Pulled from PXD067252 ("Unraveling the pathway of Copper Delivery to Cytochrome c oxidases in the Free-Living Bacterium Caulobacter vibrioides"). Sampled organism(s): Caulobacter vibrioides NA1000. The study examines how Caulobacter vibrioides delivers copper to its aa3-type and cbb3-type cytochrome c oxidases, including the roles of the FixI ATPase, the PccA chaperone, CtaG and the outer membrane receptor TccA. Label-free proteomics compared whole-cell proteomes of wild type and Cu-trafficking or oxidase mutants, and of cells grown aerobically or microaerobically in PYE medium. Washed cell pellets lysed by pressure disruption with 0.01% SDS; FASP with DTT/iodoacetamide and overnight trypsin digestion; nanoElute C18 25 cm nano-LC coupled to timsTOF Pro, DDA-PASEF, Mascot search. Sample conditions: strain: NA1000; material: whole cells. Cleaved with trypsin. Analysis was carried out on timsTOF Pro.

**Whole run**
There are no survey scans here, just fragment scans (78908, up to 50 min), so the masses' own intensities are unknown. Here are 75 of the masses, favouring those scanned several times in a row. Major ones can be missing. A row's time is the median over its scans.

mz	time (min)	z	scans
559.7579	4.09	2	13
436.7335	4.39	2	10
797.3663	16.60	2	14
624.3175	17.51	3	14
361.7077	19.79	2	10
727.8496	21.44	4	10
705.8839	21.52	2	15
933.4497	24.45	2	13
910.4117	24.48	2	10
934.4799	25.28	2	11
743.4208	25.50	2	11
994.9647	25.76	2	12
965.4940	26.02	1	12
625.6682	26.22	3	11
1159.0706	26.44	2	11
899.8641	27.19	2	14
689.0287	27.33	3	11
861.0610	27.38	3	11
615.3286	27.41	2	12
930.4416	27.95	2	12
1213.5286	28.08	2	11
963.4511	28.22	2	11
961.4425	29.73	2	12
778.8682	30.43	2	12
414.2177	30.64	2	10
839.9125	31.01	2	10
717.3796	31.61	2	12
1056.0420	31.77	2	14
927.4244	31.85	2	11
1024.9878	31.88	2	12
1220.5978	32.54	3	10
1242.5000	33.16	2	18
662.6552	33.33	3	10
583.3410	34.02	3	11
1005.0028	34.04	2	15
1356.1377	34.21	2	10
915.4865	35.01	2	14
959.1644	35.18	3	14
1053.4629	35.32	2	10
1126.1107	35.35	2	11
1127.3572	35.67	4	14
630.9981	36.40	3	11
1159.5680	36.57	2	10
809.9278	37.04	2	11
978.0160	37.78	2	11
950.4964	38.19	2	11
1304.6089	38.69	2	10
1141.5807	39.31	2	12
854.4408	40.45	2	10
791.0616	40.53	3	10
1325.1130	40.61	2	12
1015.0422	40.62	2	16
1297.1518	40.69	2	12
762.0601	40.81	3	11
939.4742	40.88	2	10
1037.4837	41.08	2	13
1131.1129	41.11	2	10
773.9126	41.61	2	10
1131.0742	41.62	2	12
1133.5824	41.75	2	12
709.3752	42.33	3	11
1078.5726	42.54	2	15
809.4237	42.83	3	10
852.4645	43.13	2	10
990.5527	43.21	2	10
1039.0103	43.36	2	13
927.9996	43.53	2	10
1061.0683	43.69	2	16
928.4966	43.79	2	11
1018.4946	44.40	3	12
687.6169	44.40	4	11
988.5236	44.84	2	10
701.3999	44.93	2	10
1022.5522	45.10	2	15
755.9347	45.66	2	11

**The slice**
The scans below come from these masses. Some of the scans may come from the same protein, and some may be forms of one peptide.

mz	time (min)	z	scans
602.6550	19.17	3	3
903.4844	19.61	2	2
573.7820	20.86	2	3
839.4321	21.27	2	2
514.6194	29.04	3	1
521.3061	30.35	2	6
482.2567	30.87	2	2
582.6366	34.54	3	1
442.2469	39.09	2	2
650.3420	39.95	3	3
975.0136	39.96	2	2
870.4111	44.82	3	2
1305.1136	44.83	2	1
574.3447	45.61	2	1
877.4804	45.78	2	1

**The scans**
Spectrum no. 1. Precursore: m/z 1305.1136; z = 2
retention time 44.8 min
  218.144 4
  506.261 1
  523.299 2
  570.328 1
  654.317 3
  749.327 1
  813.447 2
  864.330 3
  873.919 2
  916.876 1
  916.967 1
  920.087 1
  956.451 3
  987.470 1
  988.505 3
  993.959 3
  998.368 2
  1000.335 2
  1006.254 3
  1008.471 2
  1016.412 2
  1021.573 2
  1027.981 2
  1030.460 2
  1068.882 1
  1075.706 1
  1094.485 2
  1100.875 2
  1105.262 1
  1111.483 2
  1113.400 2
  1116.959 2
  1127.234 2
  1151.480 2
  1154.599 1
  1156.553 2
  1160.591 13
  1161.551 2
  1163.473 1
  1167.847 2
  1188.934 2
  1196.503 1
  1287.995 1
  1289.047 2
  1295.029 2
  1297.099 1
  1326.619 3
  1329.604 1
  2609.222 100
Annotated peaks:
1326.619 y12
654.317 b6
956.451 b10
506.261 b5-NH3
2609.222 p
Likeliest peptide: TPPLNMTGSGEVVAAASAFNMMQER
Estimated confidence: toss-up, 60%
Source protein: histidine kinase (CCNA_01239, A0A0H3C621), if the peptide is right

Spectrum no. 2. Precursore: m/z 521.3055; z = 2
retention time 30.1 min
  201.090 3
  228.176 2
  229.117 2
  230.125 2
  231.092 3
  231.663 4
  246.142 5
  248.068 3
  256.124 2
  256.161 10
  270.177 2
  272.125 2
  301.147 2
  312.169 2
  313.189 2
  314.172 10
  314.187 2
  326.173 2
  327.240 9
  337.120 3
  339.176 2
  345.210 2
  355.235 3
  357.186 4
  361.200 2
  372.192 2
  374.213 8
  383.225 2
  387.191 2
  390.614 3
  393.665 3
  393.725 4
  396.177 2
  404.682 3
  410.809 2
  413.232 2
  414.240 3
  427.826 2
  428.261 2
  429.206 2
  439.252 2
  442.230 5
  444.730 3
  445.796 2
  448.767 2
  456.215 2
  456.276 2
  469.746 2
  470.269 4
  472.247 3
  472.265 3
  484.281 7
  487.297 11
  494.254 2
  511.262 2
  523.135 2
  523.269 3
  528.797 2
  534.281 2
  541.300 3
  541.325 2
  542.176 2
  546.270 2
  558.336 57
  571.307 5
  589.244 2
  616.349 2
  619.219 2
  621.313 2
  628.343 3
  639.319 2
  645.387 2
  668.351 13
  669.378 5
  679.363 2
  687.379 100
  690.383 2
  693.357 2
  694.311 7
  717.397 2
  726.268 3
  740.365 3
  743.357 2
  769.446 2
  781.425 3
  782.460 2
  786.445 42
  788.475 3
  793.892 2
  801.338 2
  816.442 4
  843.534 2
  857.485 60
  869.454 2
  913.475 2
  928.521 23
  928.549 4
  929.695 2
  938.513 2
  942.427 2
Annotated peaks:
374.213 y3
487.297 y4
558.336 y5
687.379 y6
786.445 y7
393.725 y7++
857.485 y8
928.521 y9
256.161 b3
355.235 b4
484.281 b5
357.186 y3-NH3
470.269 y4-NH3
669.378 y6-H2O
327.240 a4
229.117 int VE
313.189 int ALQ
314.172 int EAL
442.230 int EALQ
Likeliest peptide: LAAVEALQAR
Estimated confidence: near certain, 99%
Source protein: PSK-family transcription factor (CCNA_00676, A0A0H3C609)

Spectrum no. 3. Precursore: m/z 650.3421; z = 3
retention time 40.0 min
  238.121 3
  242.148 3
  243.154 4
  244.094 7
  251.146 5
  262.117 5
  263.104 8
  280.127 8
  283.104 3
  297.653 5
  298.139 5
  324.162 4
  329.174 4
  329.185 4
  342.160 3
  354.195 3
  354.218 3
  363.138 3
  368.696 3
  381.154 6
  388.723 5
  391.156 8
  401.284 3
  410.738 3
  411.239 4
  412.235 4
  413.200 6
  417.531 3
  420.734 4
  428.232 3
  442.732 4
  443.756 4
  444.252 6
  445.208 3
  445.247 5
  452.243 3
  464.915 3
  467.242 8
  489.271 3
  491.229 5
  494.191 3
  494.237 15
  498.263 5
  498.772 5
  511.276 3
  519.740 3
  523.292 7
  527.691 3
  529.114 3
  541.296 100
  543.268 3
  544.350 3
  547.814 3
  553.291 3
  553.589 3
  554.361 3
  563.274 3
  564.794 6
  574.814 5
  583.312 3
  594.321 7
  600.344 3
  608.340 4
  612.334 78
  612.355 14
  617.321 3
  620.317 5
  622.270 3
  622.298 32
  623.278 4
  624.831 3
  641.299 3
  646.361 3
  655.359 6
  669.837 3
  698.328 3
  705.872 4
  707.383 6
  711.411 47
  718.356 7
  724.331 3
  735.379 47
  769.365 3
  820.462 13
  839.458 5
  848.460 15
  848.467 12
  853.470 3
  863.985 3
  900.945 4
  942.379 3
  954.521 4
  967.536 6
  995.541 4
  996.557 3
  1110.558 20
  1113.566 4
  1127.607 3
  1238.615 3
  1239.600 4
Annotated peaks:
444.252 y4
541.296 y5
612.334 y6
711.411 y7
839.458 y8
853.470 y15++
244.094 b2
381.154 b3
494.237 b4
622.298 b5
735.379 b6
848.460 b7
995.541 b8
498.263 b8++
1110.558 b9
1238.615 b10
329.185 y3-H2O
523.292 y5-H2O
594.321 y6-H2O
655.359 y12-H2O++
363.138 b3-H2O
718.356 b6-NH3
489.271 b8-H2O++
707.383 a6
967.536 a8
242.148 int LQ
263.104 int FD
280.127 int PEA-H2O
298.139 int PEA
Likeliest peptide: DQHLQILFDQVAPPEAK
Estimated confidence: near certain, 99%
Source protein: Uncharacterized protein (CCNA_01135, A0A0H3C776)

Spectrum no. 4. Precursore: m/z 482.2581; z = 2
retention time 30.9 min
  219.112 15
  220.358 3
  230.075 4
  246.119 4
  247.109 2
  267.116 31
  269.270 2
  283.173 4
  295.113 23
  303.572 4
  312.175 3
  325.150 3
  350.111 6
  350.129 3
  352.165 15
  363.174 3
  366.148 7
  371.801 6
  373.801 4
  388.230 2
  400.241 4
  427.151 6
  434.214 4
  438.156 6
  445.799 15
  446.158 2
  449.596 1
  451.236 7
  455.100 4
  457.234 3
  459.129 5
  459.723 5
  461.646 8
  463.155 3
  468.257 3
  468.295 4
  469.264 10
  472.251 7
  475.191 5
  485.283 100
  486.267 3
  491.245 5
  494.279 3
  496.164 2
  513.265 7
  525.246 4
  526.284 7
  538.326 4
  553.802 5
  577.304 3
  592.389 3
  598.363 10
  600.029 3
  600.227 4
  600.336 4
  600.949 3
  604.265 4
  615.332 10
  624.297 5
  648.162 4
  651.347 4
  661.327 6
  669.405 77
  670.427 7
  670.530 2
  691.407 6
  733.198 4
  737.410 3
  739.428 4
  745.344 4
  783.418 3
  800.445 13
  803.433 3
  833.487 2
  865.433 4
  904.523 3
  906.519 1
Annotated peaks:
388.230 y4
485.283 y5
598.363 y6
669.405 y7
800.445 y8
295.113 b2
366.148 b3
468.257 y5-NH3
783.418 y8-NH3
267.116 a2
Likeliest peptide: YMALPGGVR
Estimated confidence: near certain, 99%
Source protein: Alpha/beta hydrolase family protein (CCNA_03841, A0A0H3CCM8)

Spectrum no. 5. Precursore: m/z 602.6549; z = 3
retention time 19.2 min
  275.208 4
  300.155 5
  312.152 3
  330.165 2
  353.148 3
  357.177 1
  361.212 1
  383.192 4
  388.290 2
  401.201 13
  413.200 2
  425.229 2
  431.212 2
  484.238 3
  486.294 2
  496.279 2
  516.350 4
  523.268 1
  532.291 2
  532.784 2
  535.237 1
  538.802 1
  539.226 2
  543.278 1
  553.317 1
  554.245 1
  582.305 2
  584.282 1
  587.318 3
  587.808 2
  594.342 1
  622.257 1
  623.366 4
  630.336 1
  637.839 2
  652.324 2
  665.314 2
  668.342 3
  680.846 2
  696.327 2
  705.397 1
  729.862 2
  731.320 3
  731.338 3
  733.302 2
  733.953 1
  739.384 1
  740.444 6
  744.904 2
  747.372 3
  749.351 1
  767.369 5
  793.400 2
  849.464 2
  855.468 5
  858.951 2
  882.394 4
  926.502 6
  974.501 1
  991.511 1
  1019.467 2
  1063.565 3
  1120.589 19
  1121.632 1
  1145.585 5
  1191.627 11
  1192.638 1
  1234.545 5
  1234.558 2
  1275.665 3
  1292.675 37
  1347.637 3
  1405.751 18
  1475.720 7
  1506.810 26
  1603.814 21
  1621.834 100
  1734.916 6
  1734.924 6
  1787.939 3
Annotated peaks:
275.208 y2
388.290 y3
516.350 y4
740.444 y6
855.468 y7
926.502 y8
1063.565 y9
532.291 y9++
1120.589 y10
1191.627 y11
1292.675 y12
1405.751 y13
1506.810 y14
1621.834 y15
1734.916 y16
300.155 b3
401.201 b4
587.318 y11-H2O++
587.808 y11-NH3++
637.839 y12-H2O++
744.904 y14-H2O++
1603.814 y15-H2O
858.951 y16-H2O++
383.192 b4-H2O
496.279 b5-H2O
330.165 int IDT
431.212 int DTIT
1192.638 y11 M+1
Likeliest peptide: AIDTITAGHADSHQLKK
Estimated confidence: near certain, 99%
Source protein: Amino acid transporter (CCNA_00435, A0A0H3C3Q5)

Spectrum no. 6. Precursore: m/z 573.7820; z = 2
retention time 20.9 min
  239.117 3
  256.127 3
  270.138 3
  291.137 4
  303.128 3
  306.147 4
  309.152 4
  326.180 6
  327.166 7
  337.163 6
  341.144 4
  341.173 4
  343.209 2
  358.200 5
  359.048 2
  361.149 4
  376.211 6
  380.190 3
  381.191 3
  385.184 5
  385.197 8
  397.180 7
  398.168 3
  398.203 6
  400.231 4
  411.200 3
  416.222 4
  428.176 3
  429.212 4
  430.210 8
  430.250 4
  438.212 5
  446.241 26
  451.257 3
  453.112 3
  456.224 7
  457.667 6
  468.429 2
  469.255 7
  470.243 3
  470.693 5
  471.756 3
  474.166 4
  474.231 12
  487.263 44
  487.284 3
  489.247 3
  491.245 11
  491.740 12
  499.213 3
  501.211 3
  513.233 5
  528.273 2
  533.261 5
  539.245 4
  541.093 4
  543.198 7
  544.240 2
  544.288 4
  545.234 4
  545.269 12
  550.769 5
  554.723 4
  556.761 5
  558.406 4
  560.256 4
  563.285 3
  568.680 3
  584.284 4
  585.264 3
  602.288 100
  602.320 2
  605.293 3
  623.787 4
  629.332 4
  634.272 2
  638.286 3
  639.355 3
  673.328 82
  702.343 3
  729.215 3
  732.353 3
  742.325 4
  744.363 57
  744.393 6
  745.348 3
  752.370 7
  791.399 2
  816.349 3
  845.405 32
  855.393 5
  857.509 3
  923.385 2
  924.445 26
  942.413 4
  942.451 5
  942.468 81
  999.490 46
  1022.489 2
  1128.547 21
Annotated peaks: nothing assigned
Likeliest peptide: no peptide assigned

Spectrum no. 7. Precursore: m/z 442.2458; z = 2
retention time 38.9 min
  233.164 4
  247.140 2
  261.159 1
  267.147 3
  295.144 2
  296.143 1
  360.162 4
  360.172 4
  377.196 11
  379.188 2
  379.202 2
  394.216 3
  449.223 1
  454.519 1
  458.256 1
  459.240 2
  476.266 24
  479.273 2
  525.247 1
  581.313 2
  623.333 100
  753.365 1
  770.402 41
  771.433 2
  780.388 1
Annotated peaks:
377.196 y3
476.266 y4
623.333 y5
770.402 y6
261.159 b2
360.172 y3-NH3
458.256 y4-H2O
459.240 y4-NH3
233.164 a2
267.147 int FF-CO
295.144 int FF
449.223 int FVMA
Likeliest peptide: IFFVMAR
Estimated confidence: near certain, 99%
Source protein: Amino acid transporter (CCNA_00435, A0A0H3C3Q5)

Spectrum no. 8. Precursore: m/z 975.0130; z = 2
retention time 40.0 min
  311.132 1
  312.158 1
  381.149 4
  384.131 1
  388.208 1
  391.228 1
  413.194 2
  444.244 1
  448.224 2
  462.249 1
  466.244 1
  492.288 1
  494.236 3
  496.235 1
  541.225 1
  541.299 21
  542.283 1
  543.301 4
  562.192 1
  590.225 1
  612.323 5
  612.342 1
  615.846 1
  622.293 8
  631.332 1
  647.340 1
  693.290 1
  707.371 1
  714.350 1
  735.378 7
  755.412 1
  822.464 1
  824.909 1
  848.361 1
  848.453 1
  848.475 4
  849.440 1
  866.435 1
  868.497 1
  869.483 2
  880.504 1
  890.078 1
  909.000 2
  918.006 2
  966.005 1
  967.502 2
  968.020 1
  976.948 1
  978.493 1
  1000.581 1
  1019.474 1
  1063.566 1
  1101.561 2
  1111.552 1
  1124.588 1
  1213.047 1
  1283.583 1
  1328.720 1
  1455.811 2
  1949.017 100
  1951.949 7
The same neutral mass as scan 3, at another charge and at about the same time. Recurring here: that scan's b3, b4, b5, b6, b7, y4, y5 and y6.
Annotated peaks:
444.244 y4
541.299 y5
612.342 y6
1101.561 y10
1455.811 y13
381.149 b3
494.236 b4
622.293 b5
735.378 b6
848.453 b7
866.435 b15++
542.283 y10-H2O++
909.000 y16-NH3++
978.493 b8-NH3
466.244 a4
966.005 p-H2O++
1949.017 p
Likeliest peptide: DQHLQILFDQVAPPEAK
Estimated confidence: near certain, 99%
Source protein: Uncharacterized protein (CCNA_01135, A0A0H3C776)

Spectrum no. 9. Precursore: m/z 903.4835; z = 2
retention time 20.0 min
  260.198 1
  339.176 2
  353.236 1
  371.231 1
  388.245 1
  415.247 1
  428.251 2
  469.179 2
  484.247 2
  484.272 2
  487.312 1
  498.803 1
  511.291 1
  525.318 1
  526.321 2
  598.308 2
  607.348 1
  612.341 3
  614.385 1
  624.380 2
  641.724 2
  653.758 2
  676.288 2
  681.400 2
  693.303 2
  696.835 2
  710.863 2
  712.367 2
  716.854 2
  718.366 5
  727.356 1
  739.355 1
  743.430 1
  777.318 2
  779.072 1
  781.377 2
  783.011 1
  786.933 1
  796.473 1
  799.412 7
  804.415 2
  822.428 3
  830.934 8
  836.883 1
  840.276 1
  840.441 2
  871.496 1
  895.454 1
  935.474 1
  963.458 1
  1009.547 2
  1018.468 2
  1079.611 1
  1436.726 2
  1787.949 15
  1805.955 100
Annotated peaks:
260.198 y2
525.318 y4
612.341 y5
935.474 y8
428.251 b4
743.430 b7
871.496 b9
371.231 y3-NH3
781.377 y7-NH3
830.934 y16-NH3++
511.291 b5-H2O
624.380 b6-H2O
1805.955 p
Likeliest peptide: KAIDTITAGHADSHQLK
Estimated confidence: very likely, 90%
Source protein: Amino acid transporter (CCNA_00435, A0A0H3C3Q5)

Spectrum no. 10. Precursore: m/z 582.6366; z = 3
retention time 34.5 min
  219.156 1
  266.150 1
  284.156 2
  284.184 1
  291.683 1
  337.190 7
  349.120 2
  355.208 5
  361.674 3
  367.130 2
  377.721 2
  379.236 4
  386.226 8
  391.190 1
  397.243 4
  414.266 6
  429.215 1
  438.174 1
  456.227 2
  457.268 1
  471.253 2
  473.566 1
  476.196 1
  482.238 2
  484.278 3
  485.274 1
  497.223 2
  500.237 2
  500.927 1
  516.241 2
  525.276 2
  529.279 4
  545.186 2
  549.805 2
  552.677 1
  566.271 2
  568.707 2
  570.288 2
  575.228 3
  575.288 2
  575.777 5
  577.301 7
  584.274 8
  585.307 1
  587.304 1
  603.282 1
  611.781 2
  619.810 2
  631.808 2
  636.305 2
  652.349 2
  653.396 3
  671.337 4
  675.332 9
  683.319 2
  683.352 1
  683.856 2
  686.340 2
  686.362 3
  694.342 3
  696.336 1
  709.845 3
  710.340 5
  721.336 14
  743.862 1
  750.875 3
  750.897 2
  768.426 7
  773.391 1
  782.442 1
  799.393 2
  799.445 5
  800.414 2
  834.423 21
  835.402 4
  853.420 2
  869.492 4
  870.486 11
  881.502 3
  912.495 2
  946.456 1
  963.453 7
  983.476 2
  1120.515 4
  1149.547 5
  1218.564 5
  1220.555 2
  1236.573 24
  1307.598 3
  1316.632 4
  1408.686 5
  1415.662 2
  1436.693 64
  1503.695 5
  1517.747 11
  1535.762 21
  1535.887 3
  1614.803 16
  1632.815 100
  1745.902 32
Annotated peaks:
355.208 y3
584.274 y5
721.336 y6
834.423 y7
963.453 y8
482.238 y8++
1149.547 y9
1236.573 y10
675.332 y11++
1436.693 y12
1535.762 y13
1632.815 y14
397.243 b4
912.495 b8
800.414 b14++
566.271 y5-H2O
946.456 y8-NH3
1218.564 y10-H2O
709.845 y12-H2O++
710.340 y12-NH3++
1517.747 y13-H2O
1614.803 y14-H2O
379.236 b4-H2O
1745.902 p
429.215 int WEL
438.174 int NDHA
484.278 int PVSLS
Likeliest peptide: LPVSLSWELHNDHAK
Estimated confidence: near certain, 99%
Source protein: Uncharacterized protein (CCNA_01135, A0A0H3C776)

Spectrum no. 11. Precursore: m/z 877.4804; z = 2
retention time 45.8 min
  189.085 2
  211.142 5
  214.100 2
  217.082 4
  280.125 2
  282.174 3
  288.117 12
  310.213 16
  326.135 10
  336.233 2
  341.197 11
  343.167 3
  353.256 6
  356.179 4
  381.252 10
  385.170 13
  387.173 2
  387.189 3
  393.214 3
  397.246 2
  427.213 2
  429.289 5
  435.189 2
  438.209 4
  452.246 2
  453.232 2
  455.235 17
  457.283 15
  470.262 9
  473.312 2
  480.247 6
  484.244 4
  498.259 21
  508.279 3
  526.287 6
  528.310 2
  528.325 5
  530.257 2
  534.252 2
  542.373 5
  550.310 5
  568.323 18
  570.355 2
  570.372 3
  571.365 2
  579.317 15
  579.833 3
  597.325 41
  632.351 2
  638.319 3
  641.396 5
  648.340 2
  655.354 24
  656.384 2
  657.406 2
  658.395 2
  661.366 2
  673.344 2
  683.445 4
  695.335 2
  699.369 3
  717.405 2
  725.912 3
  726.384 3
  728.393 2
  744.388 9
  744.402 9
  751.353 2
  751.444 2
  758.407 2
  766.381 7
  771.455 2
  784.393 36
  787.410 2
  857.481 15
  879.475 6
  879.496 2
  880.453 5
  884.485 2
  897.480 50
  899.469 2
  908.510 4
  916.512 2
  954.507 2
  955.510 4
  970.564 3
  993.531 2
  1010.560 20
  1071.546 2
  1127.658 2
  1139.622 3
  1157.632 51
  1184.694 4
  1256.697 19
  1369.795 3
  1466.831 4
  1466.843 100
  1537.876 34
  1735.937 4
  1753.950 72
Annotated peaks:
341.197 y3
455.235 y4
568.323 y5
655.354 y6
784.393 y7
897.480 y8
1010.560 y9
1157.632 y10
579.317 y10++
1256.697 y11
1369.795 y12
1466.831 y13
1537.876 y14
217.082 b2
288.117 b3
385.170 b4
498.259 b5
597.325 b6
744.388 b7
857.481 b8
970.564 b9
438.209 y4-NH3
638.319 y6-NH3
766.381 y7-H2O
879.475 y8-H2O
880.453 y8-NH3
993.531 y9-NH3
1139.622 y10-H2O
480.247 b5-H2O
726.384 b7-H2O
189.085 a2
470.262 a5
1753.950 p
211.142 int PL
310.213 int PLV
381.252 int APLV
457.283 int PLVF
473.312 int LVFI
683.445 int PLVFIL
Likeliest peptide: SEAPLVFILESLNHGK
Estimated confidence: near certain, 99%
Source protein: Amino acid transporter (CCNA_00435, A0A0H3C3Q5)

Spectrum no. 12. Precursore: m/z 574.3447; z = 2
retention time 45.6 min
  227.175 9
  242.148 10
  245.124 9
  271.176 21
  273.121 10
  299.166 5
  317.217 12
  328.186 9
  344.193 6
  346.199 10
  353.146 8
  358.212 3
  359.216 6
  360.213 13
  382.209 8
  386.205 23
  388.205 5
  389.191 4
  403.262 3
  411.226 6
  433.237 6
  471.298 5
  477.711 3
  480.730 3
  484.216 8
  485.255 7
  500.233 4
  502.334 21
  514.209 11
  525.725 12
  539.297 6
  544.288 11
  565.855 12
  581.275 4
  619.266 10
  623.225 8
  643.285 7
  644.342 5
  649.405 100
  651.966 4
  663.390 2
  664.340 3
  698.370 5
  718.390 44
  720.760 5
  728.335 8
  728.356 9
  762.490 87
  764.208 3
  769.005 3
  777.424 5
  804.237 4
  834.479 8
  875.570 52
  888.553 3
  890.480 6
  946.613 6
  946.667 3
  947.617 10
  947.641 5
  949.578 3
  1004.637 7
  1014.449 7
Annotated peaks:
502.334 y4
649.405 y5
762.490 y6
875.570 y7
946.613 y8
273.121 b4
386.205 b5
271.176 y2-NH3
245.124 a4
358.212 a5
227.175 int LI
Likeliest peptide: SGGALIFTILR
Estimated confidence: near certain, 99%
Source protein: Alpha/beta hydrolase family protein (CCNA_03841, A0A0H3CCM8)

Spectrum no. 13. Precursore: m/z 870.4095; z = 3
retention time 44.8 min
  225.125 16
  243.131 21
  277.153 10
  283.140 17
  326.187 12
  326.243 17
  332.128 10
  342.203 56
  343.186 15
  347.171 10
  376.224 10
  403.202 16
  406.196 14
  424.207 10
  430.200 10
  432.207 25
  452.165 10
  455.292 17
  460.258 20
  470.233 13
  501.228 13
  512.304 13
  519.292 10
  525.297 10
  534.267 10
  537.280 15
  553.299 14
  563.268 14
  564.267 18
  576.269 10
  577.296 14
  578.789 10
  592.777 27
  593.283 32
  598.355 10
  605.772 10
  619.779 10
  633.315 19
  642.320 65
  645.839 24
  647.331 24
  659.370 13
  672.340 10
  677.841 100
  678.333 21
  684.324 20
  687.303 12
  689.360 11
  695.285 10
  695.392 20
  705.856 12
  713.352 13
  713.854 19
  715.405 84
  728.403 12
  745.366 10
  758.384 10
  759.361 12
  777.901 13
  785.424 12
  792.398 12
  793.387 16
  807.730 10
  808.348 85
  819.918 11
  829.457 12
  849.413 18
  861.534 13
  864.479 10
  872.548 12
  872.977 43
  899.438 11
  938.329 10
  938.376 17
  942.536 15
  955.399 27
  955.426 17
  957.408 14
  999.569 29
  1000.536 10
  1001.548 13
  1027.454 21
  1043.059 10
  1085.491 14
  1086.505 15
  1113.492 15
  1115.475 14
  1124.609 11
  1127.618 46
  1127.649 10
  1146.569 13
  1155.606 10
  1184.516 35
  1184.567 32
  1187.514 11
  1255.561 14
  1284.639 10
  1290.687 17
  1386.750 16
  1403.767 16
Annotated peaks:
563.268 y4
808.348 y6
955.399 y7
1113.492 y9
1184.516 y10
1255.561 y11
899.438 b9
1085.491 b11
1184.567 b12
938.376 y7-NH3
619.779 y11-NH3++
Likeliest peptide: TPPLNMTGSGEVVAAASAFNMMQER
Estimated confidence: very likely, 90%
Source protein: histidine kinase (CCNA_01239, A0A0H3C621)

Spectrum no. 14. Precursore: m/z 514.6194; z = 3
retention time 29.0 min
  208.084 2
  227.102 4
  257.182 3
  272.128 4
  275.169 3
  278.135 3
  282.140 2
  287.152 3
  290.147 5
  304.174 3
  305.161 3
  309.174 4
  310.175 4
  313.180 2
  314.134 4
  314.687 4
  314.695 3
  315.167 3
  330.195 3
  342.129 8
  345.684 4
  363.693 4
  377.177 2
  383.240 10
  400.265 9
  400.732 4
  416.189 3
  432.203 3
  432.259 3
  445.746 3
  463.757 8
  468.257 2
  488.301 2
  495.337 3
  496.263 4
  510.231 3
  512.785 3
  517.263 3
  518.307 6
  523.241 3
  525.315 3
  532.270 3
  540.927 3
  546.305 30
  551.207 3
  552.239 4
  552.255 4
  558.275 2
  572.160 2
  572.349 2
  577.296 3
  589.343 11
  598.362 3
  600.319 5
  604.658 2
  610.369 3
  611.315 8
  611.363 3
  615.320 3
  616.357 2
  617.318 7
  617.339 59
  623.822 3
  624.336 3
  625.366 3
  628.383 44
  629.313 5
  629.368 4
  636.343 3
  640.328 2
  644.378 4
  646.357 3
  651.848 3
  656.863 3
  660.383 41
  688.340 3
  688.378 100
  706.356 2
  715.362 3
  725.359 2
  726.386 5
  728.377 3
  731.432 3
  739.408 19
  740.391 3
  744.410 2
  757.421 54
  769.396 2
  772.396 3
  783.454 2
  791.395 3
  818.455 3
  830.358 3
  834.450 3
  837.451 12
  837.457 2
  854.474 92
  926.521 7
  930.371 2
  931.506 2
Annotated peaks:
400.265 y3
257.182 y4++
628.383 y5
314.695 y5++
757.421 y6
854.474 y7
304.174 b2
546.305 b4
617.339 b5
309.174 b5++
688.378 b6
383.240 y3-NH3
610.369 y5-H2O
611.363 y5-NH3
739.408 y6-H2O
740.391 y6-NH3
837.451 y7-NH3
287.152 b2-NH3
600.319 b5-NH3
518.307 a4
589.343 a5
660.383 a6
227.102 int PE
342.129 int PED
611.315 int PEDIR
Likeliest peptide: FRIEAAPEDIRPK
Estimated confidence: near certain, 99%
Source protein: histidine kinase (CCNA_01239, A0A0H3C621)

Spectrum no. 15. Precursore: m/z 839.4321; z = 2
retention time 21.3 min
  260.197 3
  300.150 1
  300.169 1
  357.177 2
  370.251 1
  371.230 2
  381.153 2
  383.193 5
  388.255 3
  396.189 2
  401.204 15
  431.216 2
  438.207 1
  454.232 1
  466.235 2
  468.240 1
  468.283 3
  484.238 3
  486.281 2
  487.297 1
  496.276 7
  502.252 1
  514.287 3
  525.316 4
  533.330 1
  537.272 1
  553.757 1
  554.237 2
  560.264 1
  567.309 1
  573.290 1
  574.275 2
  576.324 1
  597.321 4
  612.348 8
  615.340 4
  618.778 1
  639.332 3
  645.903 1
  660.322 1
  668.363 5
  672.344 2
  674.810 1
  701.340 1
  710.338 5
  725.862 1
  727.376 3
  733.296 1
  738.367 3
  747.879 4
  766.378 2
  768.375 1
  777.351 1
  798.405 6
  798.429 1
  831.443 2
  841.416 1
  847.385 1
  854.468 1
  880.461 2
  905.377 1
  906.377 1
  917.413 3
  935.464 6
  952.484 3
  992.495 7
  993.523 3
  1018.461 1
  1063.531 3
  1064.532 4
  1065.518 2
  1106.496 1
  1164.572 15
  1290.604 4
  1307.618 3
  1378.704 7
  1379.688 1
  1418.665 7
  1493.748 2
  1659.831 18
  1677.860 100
Relative to scan 5, this peptide measures about 128.09 Da lighter. The peaks in common include scan 5's b3 and b4. Moved by the same mass: that scan's y3 to 260.197 (y2 here), y4 to 388.255 (y3 here), y6 to 612.348 (y5 here), y7 to 727.376 (y6 here), y8 to 798.405 (y7 here).
Annotated peaks:
260.197 y2
388.255 y3
525.316 y4
612.348 y5
727.376 y6
798.405 y7
935.464 y8
468.240 y8++
992.495 y9
1063.531 y10
1164.572 y11
639.332 y12++
1378.704 y13
1493.748 y14
300.150 b3
401.204 b4
514.287 b5
615.340 b6
880.461 b9
1290.604 b13
1418.665 b14
766.378 b15++
371.230 y3-NH3
710.338 y6-NH3
574.275 y11-NH3++
738.367 y14-H2O++
383.193 b4-H2O
496.276 b5-H2O
597.321 b6-H2O
668.363 b7-H2O
1677.860 p
381.153 int GHAD
431.216 int DTIT
1064.532 y10 M+1
Likeliest peptide: AIDTITAGHADSHQLK
Estimated confidence: near certain, 99%
Source protein: Amino acid transporter (CCNA_00435, A0A0H3C3Q5)

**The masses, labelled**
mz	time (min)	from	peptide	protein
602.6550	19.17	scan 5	AIDTITAGHADSHQLKK	Amino acid transporter (A0A0H3C3Q5)
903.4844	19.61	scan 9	KAIDTITAGHADSHQLK	Amino acid transporter (A0A0H3C3Q5)
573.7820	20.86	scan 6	unassigned	-
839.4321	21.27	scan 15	AIDTITAGHADSHQLK	Amino acid transporter (A0A0H3C3Q5)
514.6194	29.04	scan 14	FRIEAAPEDIRPK	histidine kinase (A0A0H3C621)
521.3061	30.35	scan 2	LAAVEALQAR	PSK-family transcription factor (A0A0H3C609)
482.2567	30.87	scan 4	YMALPGGVR	Alpha/beta hydrolase family protein (A0A0H3CCM8)
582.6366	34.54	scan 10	LPVSLSWELHNDHAK	Uncharacterized protein (A0A0H3C776)
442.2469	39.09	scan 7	IFFVMAR	Amino acid transporter (A0A0H3C3Q5)
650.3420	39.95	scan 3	DQHLQILFDQVAPPEAK	Uncharacterized protein (A0A0H3C776)
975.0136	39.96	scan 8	DQHLQILFDQVAPPEAK	Uncharacterized protein (A0A0H3C776)
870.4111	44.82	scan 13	TPPLNMTGSGEVVAAASAFNMMQER	histidine kinase (A0A0H3C621)
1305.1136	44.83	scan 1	TPPLNMTGSGEVVAAASAFNMMQER (uncertain)	histidine kinase (A0A0H3C621), if the peptide is right
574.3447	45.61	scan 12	SGGALIFTILR	Alpha/beta hydrolase family protein (A0A0H3CCM8)
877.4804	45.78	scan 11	SEAPLVFILESLNHGK	Amino acid transporter (A0A0H3C3Q5)

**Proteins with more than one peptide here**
- Scans 3, 8 and 10: 2 peptides of Uncharacterized protein (CCNA_01135, A0A0H3C776). These scans cover residues 70-101 of its 105 residues.
- Scans 4 and 12: 2 peptides of Alpha/beta hydrolase family protein (CCNA_03841, A0A0H3CCM8). These scans cover residues 47-55 and 174-184 of its 319 residues.
- Scans 5, 7, 9, 11 and 15: 5 peptides of Amino acid transporter (CCNA_00435, A0A0H3C3Q5). These scans cover residues 15-32, 303-318 and 345-351 of its 483 residues.
- Scans 13 and 14: 2 peptides of histidine kinase (CCNA_01239, A0A0H3C621). These scans cover residues 241-265 and 293-305 of its 475 residues. Scan 1 may belong here too.